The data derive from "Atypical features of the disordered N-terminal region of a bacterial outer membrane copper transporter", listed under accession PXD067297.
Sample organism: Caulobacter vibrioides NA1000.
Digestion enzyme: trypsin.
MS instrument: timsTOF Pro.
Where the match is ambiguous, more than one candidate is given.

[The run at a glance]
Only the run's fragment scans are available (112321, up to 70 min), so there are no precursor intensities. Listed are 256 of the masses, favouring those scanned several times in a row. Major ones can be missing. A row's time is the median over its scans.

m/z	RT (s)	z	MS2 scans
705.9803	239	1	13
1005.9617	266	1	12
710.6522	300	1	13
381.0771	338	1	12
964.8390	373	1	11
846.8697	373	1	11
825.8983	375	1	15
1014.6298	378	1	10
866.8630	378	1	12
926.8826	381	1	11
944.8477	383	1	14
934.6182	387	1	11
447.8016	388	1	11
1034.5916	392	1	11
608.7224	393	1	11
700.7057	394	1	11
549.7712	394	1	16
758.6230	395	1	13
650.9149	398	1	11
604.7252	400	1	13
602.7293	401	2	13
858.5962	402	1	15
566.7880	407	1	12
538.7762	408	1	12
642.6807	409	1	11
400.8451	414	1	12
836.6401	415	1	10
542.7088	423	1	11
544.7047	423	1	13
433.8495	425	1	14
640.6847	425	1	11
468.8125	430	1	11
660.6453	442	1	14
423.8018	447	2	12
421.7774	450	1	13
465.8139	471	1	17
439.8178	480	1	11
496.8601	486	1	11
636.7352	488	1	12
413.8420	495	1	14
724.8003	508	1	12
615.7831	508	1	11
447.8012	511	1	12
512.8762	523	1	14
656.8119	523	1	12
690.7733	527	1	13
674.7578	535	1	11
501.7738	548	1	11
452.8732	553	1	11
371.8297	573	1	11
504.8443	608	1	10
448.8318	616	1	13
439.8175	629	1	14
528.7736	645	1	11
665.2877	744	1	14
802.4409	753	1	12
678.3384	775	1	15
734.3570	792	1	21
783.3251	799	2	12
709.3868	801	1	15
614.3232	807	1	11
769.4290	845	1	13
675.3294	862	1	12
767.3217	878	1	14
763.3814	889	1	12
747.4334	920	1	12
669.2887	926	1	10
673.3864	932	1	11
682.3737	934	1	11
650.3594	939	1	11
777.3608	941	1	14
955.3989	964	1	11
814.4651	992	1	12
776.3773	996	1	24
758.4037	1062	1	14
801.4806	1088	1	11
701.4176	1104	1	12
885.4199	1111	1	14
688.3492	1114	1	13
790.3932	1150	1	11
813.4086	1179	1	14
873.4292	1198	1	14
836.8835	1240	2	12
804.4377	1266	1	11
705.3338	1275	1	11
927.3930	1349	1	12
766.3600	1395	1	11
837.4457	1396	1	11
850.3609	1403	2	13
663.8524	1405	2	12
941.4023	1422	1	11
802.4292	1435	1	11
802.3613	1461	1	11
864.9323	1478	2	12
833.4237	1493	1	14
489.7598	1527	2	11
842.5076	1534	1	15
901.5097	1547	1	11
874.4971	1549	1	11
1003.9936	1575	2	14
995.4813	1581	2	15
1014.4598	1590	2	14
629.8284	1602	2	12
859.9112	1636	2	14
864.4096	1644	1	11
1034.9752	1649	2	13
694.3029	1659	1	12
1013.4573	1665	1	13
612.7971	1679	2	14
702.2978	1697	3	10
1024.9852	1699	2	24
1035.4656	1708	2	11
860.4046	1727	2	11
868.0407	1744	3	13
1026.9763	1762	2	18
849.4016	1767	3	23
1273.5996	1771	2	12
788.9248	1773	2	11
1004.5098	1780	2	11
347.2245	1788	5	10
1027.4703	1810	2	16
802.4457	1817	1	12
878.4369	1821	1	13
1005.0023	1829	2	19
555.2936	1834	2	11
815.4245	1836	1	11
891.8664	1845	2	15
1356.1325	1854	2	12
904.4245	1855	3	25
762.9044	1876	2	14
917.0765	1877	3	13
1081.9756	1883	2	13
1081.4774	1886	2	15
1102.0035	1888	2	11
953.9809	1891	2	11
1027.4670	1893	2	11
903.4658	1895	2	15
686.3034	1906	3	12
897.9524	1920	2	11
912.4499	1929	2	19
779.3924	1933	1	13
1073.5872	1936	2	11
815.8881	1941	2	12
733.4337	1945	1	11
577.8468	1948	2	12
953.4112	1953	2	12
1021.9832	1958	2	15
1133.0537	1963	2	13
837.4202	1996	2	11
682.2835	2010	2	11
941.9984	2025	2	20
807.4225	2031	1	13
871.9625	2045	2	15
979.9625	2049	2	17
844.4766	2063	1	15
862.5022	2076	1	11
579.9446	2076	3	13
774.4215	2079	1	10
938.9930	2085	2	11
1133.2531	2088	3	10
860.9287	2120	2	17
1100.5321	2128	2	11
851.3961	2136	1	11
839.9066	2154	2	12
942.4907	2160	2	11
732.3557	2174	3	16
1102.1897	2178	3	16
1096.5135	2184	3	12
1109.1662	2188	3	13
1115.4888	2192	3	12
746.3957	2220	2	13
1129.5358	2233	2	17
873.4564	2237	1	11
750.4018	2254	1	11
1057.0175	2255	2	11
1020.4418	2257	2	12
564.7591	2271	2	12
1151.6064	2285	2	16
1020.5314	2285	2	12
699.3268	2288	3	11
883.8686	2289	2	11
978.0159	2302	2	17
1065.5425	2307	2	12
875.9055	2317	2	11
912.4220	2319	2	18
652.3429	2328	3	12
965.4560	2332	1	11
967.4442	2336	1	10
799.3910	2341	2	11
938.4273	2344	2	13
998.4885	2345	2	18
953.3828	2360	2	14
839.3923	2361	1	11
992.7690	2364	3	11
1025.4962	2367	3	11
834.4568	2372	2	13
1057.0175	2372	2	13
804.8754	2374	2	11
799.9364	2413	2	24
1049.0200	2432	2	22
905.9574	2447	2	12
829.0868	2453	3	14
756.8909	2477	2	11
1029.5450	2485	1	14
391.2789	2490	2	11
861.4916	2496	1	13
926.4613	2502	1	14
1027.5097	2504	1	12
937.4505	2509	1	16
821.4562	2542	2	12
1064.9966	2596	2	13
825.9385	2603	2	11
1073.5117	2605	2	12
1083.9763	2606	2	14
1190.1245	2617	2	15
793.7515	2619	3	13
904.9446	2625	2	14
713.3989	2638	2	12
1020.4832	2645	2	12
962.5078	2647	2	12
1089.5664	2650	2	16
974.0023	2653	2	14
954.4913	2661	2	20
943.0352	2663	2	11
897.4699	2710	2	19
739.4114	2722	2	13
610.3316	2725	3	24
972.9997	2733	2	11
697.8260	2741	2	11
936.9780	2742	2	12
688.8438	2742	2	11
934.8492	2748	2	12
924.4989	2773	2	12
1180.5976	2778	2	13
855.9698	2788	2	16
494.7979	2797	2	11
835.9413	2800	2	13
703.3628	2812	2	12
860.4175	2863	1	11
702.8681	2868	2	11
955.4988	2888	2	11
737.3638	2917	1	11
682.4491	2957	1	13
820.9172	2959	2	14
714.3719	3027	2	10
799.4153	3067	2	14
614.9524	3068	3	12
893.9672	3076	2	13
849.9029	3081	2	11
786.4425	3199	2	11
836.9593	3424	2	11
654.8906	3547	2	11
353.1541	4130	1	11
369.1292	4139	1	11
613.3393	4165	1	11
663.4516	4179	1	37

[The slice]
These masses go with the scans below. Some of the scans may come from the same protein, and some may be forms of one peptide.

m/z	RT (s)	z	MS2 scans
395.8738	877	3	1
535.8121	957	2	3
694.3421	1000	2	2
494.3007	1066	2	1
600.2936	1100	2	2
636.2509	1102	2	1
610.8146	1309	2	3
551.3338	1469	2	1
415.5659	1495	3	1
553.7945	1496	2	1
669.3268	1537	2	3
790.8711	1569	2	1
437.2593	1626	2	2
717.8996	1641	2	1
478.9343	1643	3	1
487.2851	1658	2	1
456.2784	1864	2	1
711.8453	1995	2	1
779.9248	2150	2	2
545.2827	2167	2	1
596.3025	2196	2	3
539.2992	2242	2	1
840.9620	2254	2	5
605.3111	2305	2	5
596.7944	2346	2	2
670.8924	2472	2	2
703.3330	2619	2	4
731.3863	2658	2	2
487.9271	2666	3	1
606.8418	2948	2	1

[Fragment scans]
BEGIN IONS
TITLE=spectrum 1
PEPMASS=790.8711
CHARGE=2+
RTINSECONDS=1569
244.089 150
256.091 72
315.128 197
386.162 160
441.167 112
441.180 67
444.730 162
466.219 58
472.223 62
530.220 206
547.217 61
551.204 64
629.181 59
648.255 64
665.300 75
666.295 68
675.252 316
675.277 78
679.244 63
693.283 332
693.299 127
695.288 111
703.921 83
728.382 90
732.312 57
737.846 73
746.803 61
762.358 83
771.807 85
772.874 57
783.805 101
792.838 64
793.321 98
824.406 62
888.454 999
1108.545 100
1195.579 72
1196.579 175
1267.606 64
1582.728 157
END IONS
Best hit: NEAASGYPPYNIER
Certainty: 90%
Other possibilities: none
Identified fragments: 888.454 y7, 693.283 b7, 530.220 b6, 315.128 b3, 444.730 y7++, 386.162 b4, 244.089 b2, 1108.545 y9, 675.277 b7-H2O, 1195.579 y10

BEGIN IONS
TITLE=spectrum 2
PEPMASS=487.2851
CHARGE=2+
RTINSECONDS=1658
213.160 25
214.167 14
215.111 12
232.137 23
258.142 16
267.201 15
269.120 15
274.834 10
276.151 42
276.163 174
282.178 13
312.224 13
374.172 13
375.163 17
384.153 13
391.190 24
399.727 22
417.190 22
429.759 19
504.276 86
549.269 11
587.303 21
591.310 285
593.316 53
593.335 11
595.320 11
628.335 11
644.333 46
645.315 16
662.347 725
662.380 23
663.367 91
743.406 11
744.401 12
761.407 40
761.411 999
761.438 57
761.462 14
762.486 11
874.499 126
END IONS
Best hit: VLVASLDTR
Certainty: 99%
Other possibilities: none
Identified fragments: 761.411 y7, 662.347 y6, 591.310 y5, 276.163 y2, 874.499 y8, 504.276 y4, 644.333 y6-H2O, 213.160 b2, 391.190 y3, 258.142 int(VAS), 645.315 y6-NH3, 374.172 y3-NH3, 312.224 b3, 743.406 y7-H2O

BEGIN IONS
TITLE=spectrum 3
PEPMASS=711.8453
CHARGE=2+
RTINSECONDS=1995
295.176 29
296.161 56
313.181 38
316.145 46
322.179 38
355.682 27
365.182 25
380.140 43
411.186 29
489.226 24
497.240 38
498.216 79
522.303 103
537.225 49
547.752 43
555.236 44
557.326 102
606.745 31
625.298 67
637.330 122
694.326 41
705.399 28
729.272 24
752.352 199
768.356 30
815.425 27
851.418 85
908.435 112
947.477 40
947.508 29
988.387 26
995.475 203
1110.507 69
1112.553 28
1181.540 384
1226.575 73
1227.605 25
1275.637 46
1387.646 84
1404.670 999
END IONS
Best hit: QIADSGVDDSIFR
Certainty: 99%
Other possibilities: none
Identified fragments: 1181.540 y11, 995.475 y9, 752.352 y6, 637.330 y5, 908.435 y8, 522.303 y4, 851.418 y7, 498.216 b5-NH3, 1110.507 y10, 296.161 b3-NH3, 555.236 b6-NH3, 313.181 b3, 497.240 b5-H2O, 768.356 b8-H2O, 411.186 b4-NH3, 295.176 b3-H2O

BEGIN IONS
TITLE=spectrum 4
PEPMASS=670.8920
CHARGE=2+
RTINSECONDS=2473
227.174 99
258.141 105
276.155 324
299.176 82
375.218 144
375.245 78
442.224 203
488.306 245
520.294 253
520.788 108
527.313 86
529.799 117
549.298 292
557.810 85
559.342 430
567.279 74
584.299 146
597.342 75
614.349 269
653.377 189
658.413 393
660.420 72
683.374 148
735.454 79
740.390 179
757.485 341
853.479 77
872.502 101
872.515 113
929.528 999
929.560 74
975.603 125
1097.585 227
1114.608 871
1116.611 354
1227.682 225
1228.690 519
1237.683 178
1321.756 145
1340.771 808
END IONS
Best hit: ILGQGDVVALVEK
Certainty: 99%
Other possibilities: none
Identified fragments: 929.528 y9, 1114.608 y11, 1340.771 precursor, 559.342 y5, 658.413 y6, 757.485 y7, 276.155 y2, 549.298 y11-NH3++, 614.349 y12++, 520.294 y10-H2O++, 488.306 y4, 1097.585 y11-NH3, 1227.682 y12, 683.374 b7, 584.299 b6, 375.218 y3, 872.515 y8, 520.788 y10-NH3++, 258.141 y2-H2O, 227.174 b2, 557.810 y11++, 853.479 b9, 567.279 b6-NH3

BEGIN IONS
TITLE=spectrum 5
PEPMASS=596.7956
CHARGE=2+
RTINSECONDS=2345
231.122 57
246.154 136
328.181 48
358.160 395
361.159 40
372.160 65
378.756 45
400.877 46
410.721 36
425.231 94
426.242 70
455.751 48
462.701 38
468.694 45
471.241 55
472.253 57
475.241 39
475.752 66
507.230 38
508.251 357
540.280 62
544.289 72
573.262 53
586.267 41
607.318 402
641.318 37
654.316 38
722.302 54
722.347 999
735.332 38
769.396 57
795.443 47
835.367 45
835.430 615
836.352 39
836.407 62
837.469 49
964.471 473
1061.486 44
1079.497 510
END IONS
Best hit: IDQ(deam)LDVFDAR
Certainty: 99%
Other possibilities: none
Identified fragments: 722.347 y6, 835.430 y7, 1079.497 y9, 964.471 y8, 607.318 y5, 358.160 b3, 508.251 y4, 246.154 y2, 471.241 b4, 1061.486 y9-H2O, 586.267 b5

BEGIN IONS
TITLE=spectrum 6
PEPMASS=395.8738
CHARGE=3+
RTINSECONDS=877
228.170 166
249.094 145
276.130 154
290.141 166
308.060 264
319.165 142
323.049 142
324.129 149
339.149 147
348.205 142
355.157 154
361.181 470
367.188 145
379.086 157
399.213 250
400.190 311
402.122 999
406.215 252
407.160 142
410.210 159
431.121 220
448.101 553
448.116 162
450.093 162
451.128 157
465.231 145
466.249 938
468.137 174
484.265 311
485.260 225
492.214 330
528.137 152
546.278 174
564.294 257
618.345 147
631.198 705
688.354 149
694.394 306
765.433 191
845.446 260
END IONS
Best hit: HDPAAPIAHTR
Certainty: 90%
Other possibilities: none
Identified fragments: 466.249 y4-H2O, 492.214 b5, 484.265 y4, 694.394 y6, 765.433 y7

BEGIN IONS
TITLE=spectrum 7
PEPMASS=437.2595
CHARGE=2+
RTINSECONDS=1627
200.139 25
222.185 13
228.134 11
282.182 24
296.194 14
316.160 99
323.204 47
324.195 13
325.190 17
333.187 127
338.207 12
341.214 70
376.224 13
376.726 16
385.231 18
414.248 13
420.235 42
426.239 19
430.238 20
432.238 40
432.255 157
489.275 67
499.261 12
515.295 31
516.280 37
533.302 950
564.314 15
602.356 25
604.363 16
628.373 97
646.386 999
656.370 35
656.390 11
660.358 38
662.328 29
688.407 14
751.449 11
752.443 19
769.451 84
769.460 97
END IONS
Best hit: NLLTVTGR
Certainty: 99%
Other possibilities: none
Identified fragments: 646.386 y6, 533.302 y5, 432.255 y4, 333.187 y3, 316.160 y3-NH3, 628.373 y6-H2O, 341.214 b3, 323.204 b3-H2O, 516.280 y5-NH3, 515.295 y5-H2O, 200.139 a2, 324.195 b3-NH3, 414.248 y4-H2O, 228.134 b2

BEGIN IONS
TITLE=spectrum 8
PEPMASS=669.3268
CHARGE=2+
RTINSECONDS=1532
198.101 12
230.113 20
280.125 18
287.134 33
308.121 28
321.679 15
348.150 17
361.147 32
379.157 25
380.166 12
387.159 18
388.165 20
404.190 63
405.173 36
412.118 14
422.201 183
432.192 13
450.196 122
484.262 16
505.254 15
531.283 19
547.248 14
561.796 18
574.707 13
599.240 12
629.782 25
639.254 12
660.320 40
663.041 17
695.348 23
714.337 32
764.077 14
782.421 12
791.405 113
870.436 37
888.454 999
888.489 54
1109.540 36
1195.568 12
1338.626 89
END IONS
Against scan 1, the neutral mass is about 243.09 Da lighter. Shared peaks include scan 1's y7 and y10. Moved by the same mass: scan 1's b6 to 287.134 (b4 here), b7 to 450.196 (b5 here).
Best hit: AASGYPPYNIER
Certainty: 99%
Other possibilities: none
Identified fragments: 888.454 y7, 422.201 a5, 450.196 b5, 791.405 y6, 660.320 precursor-H2O++, 870.436 y7-H2O, 405.173 int(SGYP), 287.134 b4, 308.121 int(SGY), 379.157 int(ASGY), 230.113 b3, 531.283 y4, 547.248 b6, 1195.568 y10

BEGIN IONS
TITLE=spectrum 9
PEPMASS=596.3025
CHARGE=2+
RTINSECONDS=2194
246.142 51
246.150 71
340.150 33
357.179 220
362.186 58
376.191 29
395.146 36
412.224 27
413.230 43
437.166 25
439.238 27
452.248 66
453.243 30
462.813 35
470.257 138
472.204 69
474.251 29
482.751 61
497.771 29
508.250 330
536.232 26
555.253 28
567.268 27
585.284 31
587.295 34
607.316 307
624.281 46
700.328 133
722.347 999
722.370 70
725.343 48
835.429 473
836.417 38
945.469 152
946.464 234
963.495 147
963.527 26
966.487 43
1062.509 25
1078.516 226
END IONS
Relative to scan 5, this peptide measures about 0.99 Da lighter. Shared peaks include that scan's y4, y5, y6 and y7. Shifted by that mass: that scan's b3 to 357.179, b4 to 470.257, b5 to 585.284, y8 to 963.495, y9 to 1078.516.
Best hit: IDQLDVFDAR
Certainty: 99%
Other possibilities: none
Identified fragments: 722.347 y6, 835.429 y7, 508.250 y4, 607.316 y5, 946.464 b8, 1078.516 y9, 357.179 b3, 945.469 y8-H2O, 963.495 y8, 470.257 b4, 472.204 int(DQLD), 452.248 b4-H2O, 587.295 precursor-H2O++, 340.150 b3-NH3, 585.284 b5, 453.243 b4-NH3, 567.268 b5-H2O

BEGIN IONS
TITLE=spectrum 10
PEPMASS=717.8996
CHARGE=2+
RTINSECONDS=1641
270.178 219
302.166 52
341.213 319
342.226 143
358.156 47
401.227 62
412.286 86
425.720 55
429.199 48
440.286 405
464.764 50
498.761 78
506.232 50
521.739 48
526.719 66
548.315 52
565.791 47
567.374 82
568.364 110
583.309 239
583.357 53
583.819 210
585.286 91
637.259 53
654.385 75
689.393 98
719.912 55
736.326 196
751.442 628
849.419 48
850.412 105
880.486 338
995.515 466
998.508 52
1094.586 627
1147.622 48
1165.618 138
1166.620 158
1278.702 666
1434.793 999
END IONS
Best hit: GVLAVDEPSHAVIK
Certainty: 99%
Other possibilities: none
Identified fragments: 1434.793 precursor, 1278.702 y12, 751.442 y7, 1094.586 y10, 995.515 y9, 440.286 b5, 880.486 y8, 341.213 b4, 583.309 y11++, 270.178 b3, 1166.620 y11 isotope, 1165.618 y11, 689.393 y13++, 654.385 y6, 1147.622 y11-H2O

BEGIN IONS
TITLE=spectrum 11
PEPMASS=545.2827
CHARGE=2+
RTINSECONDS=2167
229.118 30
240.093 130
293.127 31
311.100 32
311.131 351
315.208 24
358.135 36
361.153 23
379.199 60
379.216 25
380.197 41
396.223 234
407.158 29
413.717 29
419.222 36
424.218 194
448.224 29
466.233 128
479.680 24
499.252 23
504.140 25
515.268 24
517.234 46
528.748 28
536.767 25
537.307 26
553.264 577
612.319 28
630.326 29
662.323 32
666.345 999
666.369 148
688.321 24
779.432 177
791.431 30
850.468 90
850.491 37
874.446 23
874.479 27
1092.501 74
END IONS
Best hit: (pyro)-QQAIISSMTK
Certainty: 99%
Other possibilities: none
Identified fragments: 666.345 y6, 553.264 y5, 311.131 b3, 396.223 a4, 424.218 b4, 779.432 y7, 240.093 b2, 466.233 y4, 850.468 y8, 379.199 y3, 293.127 b3-H2O, 407.158 int(SSMT), 448.224 y4-H2O, 537.307 b5, 536.767 precursor-NH3++

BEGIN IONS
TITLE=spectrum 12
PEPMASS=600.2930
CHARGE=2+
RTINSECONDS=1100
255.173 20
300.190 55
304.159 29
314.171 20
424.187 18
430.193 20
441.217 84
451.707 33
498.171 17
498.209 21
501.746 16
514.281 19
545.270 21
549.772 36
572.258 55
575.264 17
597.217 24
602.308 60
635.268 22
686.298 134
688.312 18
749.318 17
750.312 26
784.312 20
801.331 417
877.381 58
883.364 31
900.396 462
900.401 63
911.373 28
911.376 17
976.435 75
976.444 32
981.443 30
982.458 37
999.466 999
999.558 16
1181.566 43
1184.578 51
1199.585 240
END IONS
Best hit: TVVVDNMHER
Certainty: 99%
Other possibilities: none
Identified fragments: 999.466 y8, 801.331 y6, 1199.585 precursor, 686.298 y5, 441.217 y3, 900.401 y7, 300.190 b3, 572.258 y4, 982.458 y8-NH3, 549.772 y9++, 883.364 y7-NH3, 981.443 y8-H2O, 304.159 y2, 784.312 y6-NH3, 314.171 int(VVD), 514.281 b5, 424.187 y3-NH3, 498.171 int(DNMH)

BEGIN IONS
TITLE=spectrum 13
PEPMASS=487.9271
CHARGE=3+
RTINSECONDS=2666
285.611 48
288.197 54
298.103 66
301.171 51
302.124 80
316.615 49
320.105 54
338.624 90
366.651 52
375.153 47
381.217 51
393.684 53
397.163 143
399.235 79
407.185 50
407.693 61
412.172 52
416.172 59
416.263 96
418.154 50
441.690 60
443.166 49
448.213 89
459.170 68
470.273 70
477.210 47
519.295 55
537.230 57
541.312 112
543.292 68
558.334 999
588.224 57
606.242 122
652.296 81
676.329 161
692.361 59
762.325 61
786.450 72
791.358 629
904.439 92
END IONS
Best hit: GKFDLDDLAAQLR
Certainty: 90%
Other possibilities: none
Identified fragments: 558.334 y5, 791.358 b7, 676.329 b6, 541.312 y5-NH3, 416.263 y3, 904.439 b8, 448.213 b4, 399.235 y3-NH3, 786.450 y7, 470.273 y4-NH3, 459.170 int(DLDD), 543.292 b5-H2O

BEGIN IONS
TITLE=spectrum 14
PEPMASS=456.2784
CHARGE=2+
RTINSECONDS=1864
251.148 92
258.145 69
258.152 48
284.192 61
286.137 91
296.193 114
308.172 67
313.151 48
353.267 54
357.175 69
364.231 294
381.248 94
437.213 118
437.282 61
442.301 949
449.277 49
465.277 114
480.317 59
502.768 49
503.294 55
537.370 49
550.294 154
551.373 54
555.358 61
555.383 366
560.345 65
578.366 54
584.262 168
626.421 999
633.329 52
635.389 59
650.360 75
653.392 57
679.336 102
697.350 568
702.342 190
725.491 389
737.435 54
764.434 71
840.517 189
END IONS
Best hit: ADVALPVVK
Certainty: 99%
Other possibilities: none
Identified fragments: 626.421 y6, 442.301 y4, 725.491 y7, 555.383 y5, 840.517 y8, 296.193 int(PVV), 381.248 int(VALP), 286.137 b3, 258.145 a3, 357.175 b4

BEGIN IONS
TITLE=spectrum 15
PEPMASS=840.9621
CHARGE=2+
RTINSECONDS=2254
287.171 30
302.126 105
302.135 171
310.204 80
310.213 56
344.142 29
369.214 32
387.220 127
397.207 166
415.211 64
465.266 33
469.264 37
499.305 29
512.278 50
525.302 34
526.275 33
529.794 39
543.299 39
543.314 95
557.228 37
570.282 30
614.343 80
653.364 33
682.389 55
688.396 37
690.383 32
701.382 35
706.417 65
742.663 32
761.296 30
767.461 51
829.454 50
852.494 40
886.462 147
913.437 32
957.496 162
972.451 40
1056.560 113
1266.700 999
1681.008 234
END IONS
Best hit: VDSLPIVAGQSAPDIAK
Certainty: 99%
Other possibilities: none
Identified fragments: 1266.700 y13, 302.135 b3, 397.207 b4-H2O, 957.496 y10, 886.462 y9, 387.220 a4, 1056.560 y11, 543.314 y5, 614.343 y6, 706.417 b7-H2O, 415.211 b4, 310.213 int(PIV), 512.278 b5, 829.454 y8, 852.494 b9, 701.382 y7, 525.302 y5-H2O

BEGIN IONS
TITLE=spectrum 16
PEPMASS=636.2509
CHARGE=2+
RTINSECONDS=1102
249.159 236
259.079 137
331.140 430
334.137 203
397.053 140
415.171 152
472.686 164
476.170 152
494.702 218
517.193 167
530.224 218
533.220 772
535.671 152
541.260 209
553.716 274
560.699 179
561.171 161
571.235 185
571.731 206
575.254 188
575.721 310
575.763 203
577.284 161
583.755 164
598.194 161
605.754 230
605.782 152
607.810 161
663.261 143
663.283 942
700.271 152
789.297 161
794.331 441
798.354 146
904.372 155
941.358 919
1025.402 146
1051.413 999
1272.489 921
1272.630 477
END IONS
Best hit: MAQM(ox)MGGGDMAR
Certainty: 90%
Other possibilities: none
Identified fragments: 1051.413 y10-H2O, 663.283 y7, 941.358 y9, 794.331 y8, 331.140 b3

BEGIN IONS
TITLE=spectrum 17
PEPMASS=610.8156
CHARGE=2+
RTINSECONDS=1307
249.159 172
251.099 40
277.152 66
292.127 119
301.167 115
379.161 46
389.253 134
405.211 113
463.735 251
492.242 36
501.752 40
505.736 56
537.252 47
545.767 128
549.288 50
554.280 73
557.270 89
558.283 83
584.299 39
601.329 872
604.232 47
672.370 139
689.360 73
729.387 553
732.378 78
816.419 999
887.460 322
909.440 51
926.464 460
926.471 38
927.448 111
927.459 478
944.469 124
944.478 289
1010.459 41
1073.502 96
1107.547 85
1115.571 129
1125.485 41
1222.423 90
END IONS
Best hit: IYQSGAPDTLR
Certainty: 99%
Other possibilities: none
Identified fragments: 816.419 y8, 601.329 y5, 729.387 y7, 944.478 y9, 463.735 y9-H2O++, 249.159 a2, 672.370 y6, 389.253 y3, 545.767 y10-NH3++, 292.127 int(YQ), 301.167 y5++, 405.211 b3, 927.448 y9-NH3, 1107.547 y10, 554.280 y10++, 277.152 b2, 379.161 int(YQS), 584.299 y5-NH3, 926.471 y9-H2O, 492.242 b4

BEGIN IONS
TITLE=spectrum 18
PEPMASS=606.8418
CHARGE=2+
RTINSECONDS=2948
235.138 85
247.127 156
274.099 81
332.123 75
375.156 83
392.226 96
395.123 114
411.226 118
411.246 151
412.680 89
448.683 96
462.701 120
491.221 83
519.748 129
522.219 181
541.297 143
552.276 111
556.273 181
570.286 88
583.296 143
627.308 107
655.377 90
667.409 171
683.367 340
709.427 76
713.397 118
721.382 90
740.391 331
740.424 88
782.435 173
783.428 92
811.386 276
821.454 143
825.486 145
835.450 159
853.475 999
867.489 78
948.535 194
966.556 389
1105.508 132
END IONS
Best hit: ILGQGDVVALVE
Certainty: 70%
Other possibilities: none
Identified fragments: 853.475 b9, 966.556 b10, 683.367 b7, 782.435 b8, 247.127 y2, 655.377 a7

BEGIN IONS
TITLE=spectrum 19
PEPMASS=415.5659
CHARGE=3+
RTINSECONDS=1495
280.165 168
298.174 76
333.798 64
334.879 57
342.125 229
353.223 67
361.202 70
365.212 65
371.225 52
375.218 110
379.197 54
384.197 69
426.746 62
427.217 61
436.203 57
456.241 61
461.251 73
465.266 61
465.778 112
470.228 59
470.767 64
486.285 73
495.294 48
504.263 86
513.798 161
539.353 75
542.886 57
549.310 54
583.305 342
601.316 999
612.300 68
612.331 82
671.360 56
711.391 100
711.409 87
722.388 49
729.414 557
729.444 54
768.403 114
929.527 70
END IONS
Best hit: FAPTVKPEDLK
Certainty: 99%
Other possibilities: none
Identified fragments: 601.316 y5, 729.414 y6, 583.305 y5-H2O, 280.165 int(PTV-H2O), 513.798 y9++, 375.218 y3, 711.409 y6-H2O, 504.263 y4, 298.174 int(PTV), 929.527 y8, 365.212 y6++, 465.266 y8++, 549.310 y10++, 371.225 b7++

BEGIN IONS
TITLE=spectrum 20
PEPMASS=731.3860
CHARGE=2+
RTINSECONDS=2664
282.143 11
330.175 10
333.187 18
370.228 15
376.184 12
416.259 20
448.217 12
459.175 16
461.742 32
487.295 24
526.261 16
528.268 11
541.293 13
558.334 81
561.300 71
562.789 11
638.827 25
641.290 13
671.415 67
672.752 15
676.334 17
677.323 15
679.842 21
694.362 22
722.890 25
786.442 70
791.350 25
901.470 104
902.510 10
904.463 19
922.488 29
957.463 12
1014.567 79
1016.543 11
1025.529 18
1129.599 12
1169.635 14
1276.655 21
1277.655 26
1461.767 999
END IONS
The same neutral mass as scan 13, in a different charge state and at about the same time. Recurring here: that scan's b4, b6, b7, y3, y5 and y7.
Best hit: GKFDLDDLAAQLR
Certainty: 99%
Other possibilities: none
Identified fragments: 1461.767 precursor, 901.470 y8, 558.334 y5, 1014.567 y9, 561.300 b5, 786.442 y7, 671.415 y6, 1277.655 y11 isotope, 791.350 b7, 638.827 y11++, 487.295 y4, 694.362 y12-NH3++, 1276.655 y11, 416.259 y3, 333.187 b3, 676.334 b6, 957.463 b9-H2O, 448.217 b4, 376.184 int(FDL)

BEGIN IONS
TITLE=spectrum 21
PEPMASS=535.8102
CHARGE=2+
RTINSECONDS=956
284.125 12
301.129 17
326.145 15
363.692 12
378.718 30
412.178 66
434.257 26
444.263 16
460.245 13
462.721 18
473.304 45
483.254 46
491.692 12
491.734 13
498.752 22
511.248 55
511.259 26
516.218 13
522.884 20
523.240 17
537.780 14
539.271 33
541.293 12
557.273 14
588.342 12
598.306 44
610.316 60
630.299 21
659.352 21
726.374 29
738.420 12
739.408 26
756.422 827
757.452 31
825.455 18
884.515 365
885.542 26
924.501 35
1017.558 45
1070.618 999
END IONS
Best hit: SVKPADQVVK
Certainty: 99%
Other possibilities: none
Identified fragments: 1070.618 precursor, 756.422 y7, 884.515 y8, 412.178 int(PADQ), 610.316 int(PADQVV), 511.248 int(PADQV), 473.304 y4, 924.501 b9, 378.718 y7++, 726.374 b7, 739.408 y7-NH3, 434.257 y8-NH3++, 825.455 b8, 588.342 y5, 738.420 y7-H2O, 363.692 b7++, 284.125 int(PAD)

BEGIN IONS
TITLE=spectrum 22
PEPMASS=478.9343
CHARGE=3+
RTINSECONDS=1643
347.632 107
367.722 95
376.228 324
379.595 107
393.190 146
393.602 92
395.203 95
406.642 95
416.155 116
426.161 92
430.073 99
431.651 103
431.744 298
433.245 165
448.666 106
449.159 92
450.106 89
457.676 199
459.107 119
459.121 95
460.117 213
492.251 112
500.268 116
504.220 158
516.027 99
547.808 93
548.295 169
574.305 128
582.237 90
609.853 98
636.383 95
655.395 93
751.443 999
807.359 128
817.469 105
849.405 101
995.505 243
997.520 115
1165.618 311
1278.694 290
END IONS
The same neutral mass as scan 10, at another charge and at about the same time. Shared peaks include that scan's y7, y9, y11 and y12.
Best hit: GVLAVDEPSHAVIK
Certainty: 65%
Other possibilities: none
Identified fragments: 751.443 y7, 376.228 y7++, 1165.618 y11, 431.744 y8-H2O++, 1278.694 y12, 995.505 y9, 574.305 y11-H2O++, 395.203 int(SHAV), 636.383 y6-H2O

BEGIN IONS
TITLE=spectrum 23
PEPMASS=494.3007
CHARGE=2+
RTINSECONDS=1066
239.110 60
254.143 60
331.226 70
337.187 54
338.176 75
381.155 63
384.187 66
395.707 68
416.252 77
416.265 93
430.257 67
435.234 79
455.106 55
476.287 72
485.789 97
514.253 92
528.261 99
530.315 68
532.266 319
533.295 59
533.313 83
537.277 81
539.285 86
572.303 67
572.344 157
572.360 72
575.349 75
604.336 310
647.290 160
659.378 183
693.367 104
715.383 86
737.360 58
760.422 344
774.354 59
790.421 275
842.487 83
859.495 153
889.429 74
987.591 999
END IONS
Best hit: KVTSGVAIGR
Certainty: 99%
Other possibilities: none
Identified fragments: 760.422 y8, 659.378 y7, 572.344 b6, 859.495 y9, 485.789 precursor-NH3++, 416.265 y4, 842.487 y9-NH3, 416.252 b4, 430.257 y9++

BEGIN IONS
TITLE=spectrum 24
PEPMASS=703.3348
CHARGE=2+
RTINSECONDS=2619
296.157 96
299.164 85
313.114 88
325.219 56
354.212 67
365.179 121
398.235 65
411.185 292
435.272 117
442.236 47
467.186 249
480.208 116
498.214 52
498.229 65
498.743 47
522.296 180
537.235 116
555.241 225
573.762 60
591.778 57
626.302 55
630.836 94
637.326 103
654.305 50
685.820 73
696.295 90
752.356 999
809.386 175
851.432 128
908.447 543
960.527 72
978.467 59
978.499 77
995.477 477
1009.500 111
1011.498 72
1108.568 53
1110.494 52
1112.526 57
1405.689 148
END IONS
Compared with scan 3, this peptide measures about 17.02 Da lighter. Shared peaks include that scan's y4, y5, y6, y7, y8, y9 and y10. Shifted by that mass: that scan's b3 to 296.157.
Best hit: (pyro)-QIADSGVDDSIFR
Certainty: 99%
Other possibilities: none
Identified fragments: 752.356 y6, 908.447 y8, 995.477 y9, 411.185 b4, 555.241 b6, 522.296 y4, 851.432 y7, 435.272 y3, 537.235 b6-H2O, 480.208 b5-H2O, 637.326 y5, 296.157 b3, 978.467 y9-NH3, 498.214 b5, 1110.494 y10, 654.305 b7

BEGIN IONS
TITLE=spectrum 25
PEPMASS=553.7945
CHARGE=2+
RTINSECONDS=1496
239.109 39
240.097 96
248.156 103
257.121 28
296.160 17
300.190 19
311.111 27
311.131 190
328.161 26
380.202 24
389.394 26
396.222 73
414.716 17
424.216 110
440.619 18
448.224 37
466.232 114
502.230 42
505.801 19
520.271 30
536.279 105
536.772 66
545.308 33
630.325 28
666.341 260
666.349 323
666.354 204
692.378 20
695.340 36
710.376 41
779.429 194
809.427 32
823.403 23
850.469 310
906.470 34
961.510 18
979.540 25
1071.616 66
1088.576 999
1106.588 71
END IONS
Relative to scan 11, this peptide measures about 17.02 Da heavier. Recurring here: scan 11's y4, y6, y7 and y8. Shifted by that mass: that scan's b2 to 257.121, b3 to 328.161.
Best hit: QQAIISSMTK
Certainty: 99%
Other possibilities: none
Identified fragments: 666.349 y6, 850.469 y8, 779.429 y7, 311.131 b3-NH3, 466.232 y4, 424.216 b4-NH3, 248.156 y2, 240.097 b2-NH3, 1106.588 precursor, 710.376 b7-H2O, 448.224 y4-H2O, 257.121 b2, 328.161 b3, 961.510 y9-NH3

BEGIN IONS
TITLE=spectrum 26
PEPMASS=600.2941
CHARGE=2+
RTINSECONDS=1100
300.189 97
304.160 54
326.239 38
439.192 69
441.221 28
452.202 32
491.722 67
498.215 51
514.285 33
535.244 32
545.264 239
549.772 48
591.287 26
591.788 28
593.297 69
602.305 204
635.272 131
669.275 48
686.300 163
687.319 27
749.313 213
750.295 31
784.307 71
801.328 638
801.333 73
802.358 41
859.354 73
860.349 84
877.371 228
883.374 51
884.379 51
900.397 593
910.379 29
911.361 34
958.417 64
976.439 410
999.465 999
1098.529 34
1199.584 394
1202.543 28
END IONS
Same precursor as scan 12 and at about the same time. Shared peaks include that scan's b5, y2, y3, y5, y6, y7, y8 and y9++.
Best hit: TVVVDNMHER
Certainty: 99%
Other possibilities: none
Identified fragments: 999.465 y8, 900.397 y7, 1199.584 precursor, 686.300 y5, 300.189 b3, 801.333 y6, 784.307 y6-NH3, 491.722 y8-NH3++, 304.160 y2, 883.374 y7-NH3, 884.379 y7-NH3 isotope, 549.772 y9++, 669.275 y5-NH3, 1098.529 y9, 514.285 b5, 441.221 y3, 591.788 precursor-NH3++, 591.287 precursor-H2O++

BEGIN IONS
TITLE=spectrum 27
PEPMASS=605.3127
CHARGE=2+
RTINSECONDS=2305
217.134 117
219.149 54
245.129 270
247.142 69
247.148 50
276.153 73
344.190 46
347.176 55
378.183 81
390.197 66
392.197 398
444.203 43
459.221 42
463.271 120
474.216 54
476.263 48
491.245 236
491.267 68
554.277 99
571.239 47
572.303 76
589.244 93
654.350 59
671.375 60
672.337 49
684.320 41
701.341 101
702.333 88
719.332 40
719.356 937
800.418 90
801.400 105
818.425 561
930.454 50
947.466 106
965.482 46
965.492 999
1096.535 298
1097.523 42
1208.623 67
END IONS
Best hit: no peptide assigned

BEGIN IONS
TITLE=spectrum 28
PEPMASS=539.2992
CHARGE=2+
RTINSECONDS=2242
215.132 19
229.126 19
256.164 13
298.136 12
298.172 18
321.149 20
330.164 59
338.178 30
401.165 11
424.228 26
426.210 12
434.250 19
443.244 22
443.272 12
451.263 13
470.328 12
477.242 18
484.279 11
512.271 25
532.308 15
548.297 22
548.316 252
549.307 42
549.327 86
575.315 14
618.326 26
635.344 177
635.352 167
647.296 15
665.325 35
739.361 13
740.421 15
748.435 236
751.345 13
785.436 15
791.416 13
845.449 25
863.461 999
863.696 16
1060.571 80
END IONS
Best hit: TIDLSPLYR
Certainty: 99%
Other possibilities: none
Identified fragments: 863.461 y7, 548.316 y4, 748.435 y6, 635.352 y5, 330.164 b3, 338.178 y2, 618.326 y5-NH3, 845.449 y7-H2O, 512.271 b5-H2O, 443.244 b4, 321.149 y2-NH3, 740.421 b7, 451.263 y3

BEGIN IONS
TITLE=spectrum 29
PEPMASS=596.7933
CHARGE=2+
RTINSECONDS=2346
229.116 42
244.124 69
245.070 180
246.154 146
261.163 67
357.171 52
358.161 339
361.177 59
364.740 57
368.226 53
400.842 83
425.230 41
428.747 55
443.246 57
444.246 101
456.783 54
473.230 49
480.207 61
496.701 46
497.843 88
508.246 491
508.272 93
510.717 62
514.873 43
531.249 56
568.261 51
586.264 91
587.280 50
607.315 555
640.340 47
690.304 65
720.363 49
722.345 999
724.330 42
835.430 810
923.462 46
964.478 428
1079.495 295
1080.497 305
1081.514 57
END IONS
Same precursor as scan 5 and at about the same time. Shared peaks include that scan's b5, y2, y4, y5, y6, y7, y8 and y9.
Best hit: IDQ(deam)LDVFDAR
Certainty: 99%
Other possibilities: none
Identified fragments: 722.345 y6, 835.430 y7, 607.315 y5, 508.246 y4, 964.478 y8, 358.161 b3, 1080.497 y9 isotope, 1079.495 y9, 246.154 y2, 586.264 b5, 361.177 y3, 531.249 y9-H2O++, 568.261 b5-H2O, 229.116 b2

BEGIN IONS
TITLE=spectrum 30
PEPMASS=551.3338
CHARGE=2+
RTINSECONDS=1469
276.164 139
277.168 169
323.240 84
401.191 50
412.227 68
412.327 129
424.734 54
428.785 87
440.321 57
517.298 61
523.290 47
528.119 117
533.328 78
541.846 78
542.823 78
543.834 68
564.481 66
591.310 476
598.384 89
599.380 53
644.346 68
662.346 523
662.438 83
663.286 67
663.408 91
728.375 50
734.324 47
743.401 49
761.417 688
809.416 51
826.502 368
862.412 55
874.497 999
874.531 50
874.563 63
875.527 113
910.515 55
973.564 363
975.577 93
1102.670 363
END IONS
Compared with scan 2, the neutral mass is about 128.10 Da heavier. Recurring here: that scan's y2, y5, y6, y7 and y8. Moved by the same mass: that scan's b3 to 440.321 (b4 here).
Best hit: KVLVASLDTR
Certainty: 99%
Other possibilities: none
Identified fragments: 874.497 y8, 761.417 y7, 662.346 y6, 591.310 y5, 826.502 b8, 973.564 y9, 276.164 y2, 412.327 a4, 598.384 b6, 323.240 b3-H2O, 542.823 precursor-NH3++, 644.346 y6-H2O, 440.321 b4, 910.515 b9-NH3, 743.401 y7-H2O

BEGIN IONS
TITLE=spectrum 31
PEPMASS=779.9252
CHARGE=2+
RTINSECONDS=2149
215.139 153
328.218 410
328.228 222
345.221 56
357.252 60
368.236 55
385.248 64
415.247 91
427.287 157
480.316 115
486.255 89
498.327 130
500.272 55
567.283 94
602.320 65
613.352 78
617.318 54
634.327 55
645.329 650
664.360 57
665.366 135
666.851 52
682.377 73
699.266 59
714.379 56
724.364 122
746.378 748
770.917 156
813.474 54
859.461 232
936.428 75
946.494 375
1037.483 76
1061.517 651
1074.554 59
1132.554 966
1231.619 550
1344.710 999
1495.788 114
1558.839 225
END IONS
Best hit: TILVADSLTGQDAVR
Certainty: 99%
Other possibilities: none
Identified fragments: 1344.710 y13, 1132.554 y11, 746.378 y7, 1061.517 y10, 645.329 y6, 1231.619 y12, 946.494 y9, 859.461 y8, 1558.839 precursor, 328.228 b3, 427.287 b4, 770.917 precursor-H2O++, 215.139 b2, 498.327 b5, 480.316 b5-H2O, 613.352 b6, 682.377 b7-H2O, 345.221 y3, 813.474 b8

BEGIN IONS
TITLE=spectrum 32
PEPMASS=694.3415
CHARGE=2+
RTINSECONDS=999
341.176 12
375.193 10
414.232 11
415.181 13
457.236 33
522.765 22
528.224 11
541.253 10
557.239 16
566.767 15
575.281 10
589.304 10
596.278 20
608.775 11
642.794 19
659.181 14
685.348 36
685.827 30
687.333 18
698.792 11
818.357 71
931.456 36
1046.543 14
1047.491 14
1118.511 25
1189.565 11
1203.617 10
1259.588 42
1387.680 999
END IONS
Best hit: KAAADLDQAEAER
Certainty: 99%
Other possibilities: none
Identified fragments: 1387.680 precursor, 818.357 y7, 1259.588 y12, 931.456 y8, 685.348 b7, 457.236 b5, 685.827 precursor-NH3++, 375.193 y3, 575.281 y5

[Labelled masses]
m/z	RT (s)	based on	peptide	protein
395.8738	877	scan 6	HDPAAPIAHTR	5-methylcytosine-specific restriction enzyme MRR (A0A0H3C4A5)
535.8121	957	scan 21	SVKPADQVVK	srp
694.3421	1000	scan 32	KAAADLDQAEAER	srp
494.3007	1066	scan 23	KVTSGVAIGR	5-methylcytosine-specific restriction enzyme MRR (A0A0H3C4A5)
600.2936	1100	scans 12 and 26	TVVVDNMHER	Cytokinin riboside 5'-monophosphate phosphoribohydrolase (A0A0H3C6D2)
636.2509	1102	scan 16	MAQM(ox)MGGGDMAR	srp
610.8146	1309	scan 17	IYQSGAPDTLR	Cytokinin riboside 5'-monophosphate phosphoribohydrolase (A0A0H3C6D2)
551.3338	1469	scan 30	KVLVASLDTR	srp
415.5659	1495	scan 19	FAPTVKPEDLK	Glutathione peroxidase (A0A0H3C8V1)
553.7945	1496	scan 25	QQAIISSMTK	srp
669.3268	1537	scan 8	AASGYPPYNIER	Small heat shock protein (A0A0H3CAF1)
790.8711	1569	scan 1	NEAASGYPPYNIER	Small heat shock protein (A0A0H3CAF1)
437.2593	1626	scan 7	NLLTVTGR	Small heat shock protein (A0A0H3CAF1)
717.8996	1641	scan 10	GVLAVDEPSHAVIK	potA
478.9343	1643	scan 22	GVLAVDEPSHAVIK (uncertain)	potA, if the peptide is right
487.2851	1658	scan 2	VLVASLDTR	srp
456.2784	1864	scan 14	ADVALPVVK	srp
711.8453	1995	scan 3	QIADSGVDDSIFR	srp
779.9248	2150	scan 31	TILVADSLTGQDAVR	srp
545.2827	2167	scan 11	(pyro)-QQAIISSMTK	srp
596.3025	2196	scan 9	IDQLDVFDAR	srp
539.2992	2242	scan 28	TIDLSPLYR	Small heat shock protein (A0A0H3CAF1)
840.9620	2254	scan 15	VDSLPIVAGQSAPDIAK	srp
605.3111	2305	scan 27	unassigned	-
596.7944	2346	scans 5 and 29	IDQ(deam)LDVFDAR	srp
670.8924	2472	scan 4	ILGQGDVVALVEK	srp
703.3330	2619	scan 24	(pyro)-QIADSGVDDSIFR	srp
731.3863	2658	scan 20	GKFDLDDLAAQLR	srp
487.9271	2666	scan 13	GKFDLDDLAAQLR	srp
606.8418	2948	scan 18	ILGQGDVVALVE (uncertain)	srp, if the peptide is right

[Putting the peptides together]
- Scans 1, 7, 8 and 28: 4 peptides of Small heat shock protein (CCNA_02341, A0A0H3CAF1). These scans cover residues 3-11, 29-42 and 69-76 of its 152 residues.
- Scans 2, 3, 4, 5, 9, 11, 13, 14, 15, 16, 20, 21, 24, 25, 29, 30, 31 and 32: 13 peptides of Signal recognition particle protein (srp, A0A0H3CCF4). These scans cover residues 41-49, 67-76, 132-141, 158-174, 218-232, 280-289, 295-319, 327-339, 363-375, 377-386 and 442-453 of its 508 residues. Scan 18 may belong here too.
- Scans 6 and 23: 2 peptides of 5-methylcytosine-specific restriction enzyme MRR (CCNA_00658, A0A0H3C4A5). These scans cover residues 85-94 and 101-111 of its 347 residues.
- Scans 12, 17 and 26: 2 peptides of Cytokinin riboside 5'-monophosphate phosphoribohydrolase (CCNA_01372, A0A0H3C6D2). These scans cover residues 87-96 and 189-199 of its 202 residues.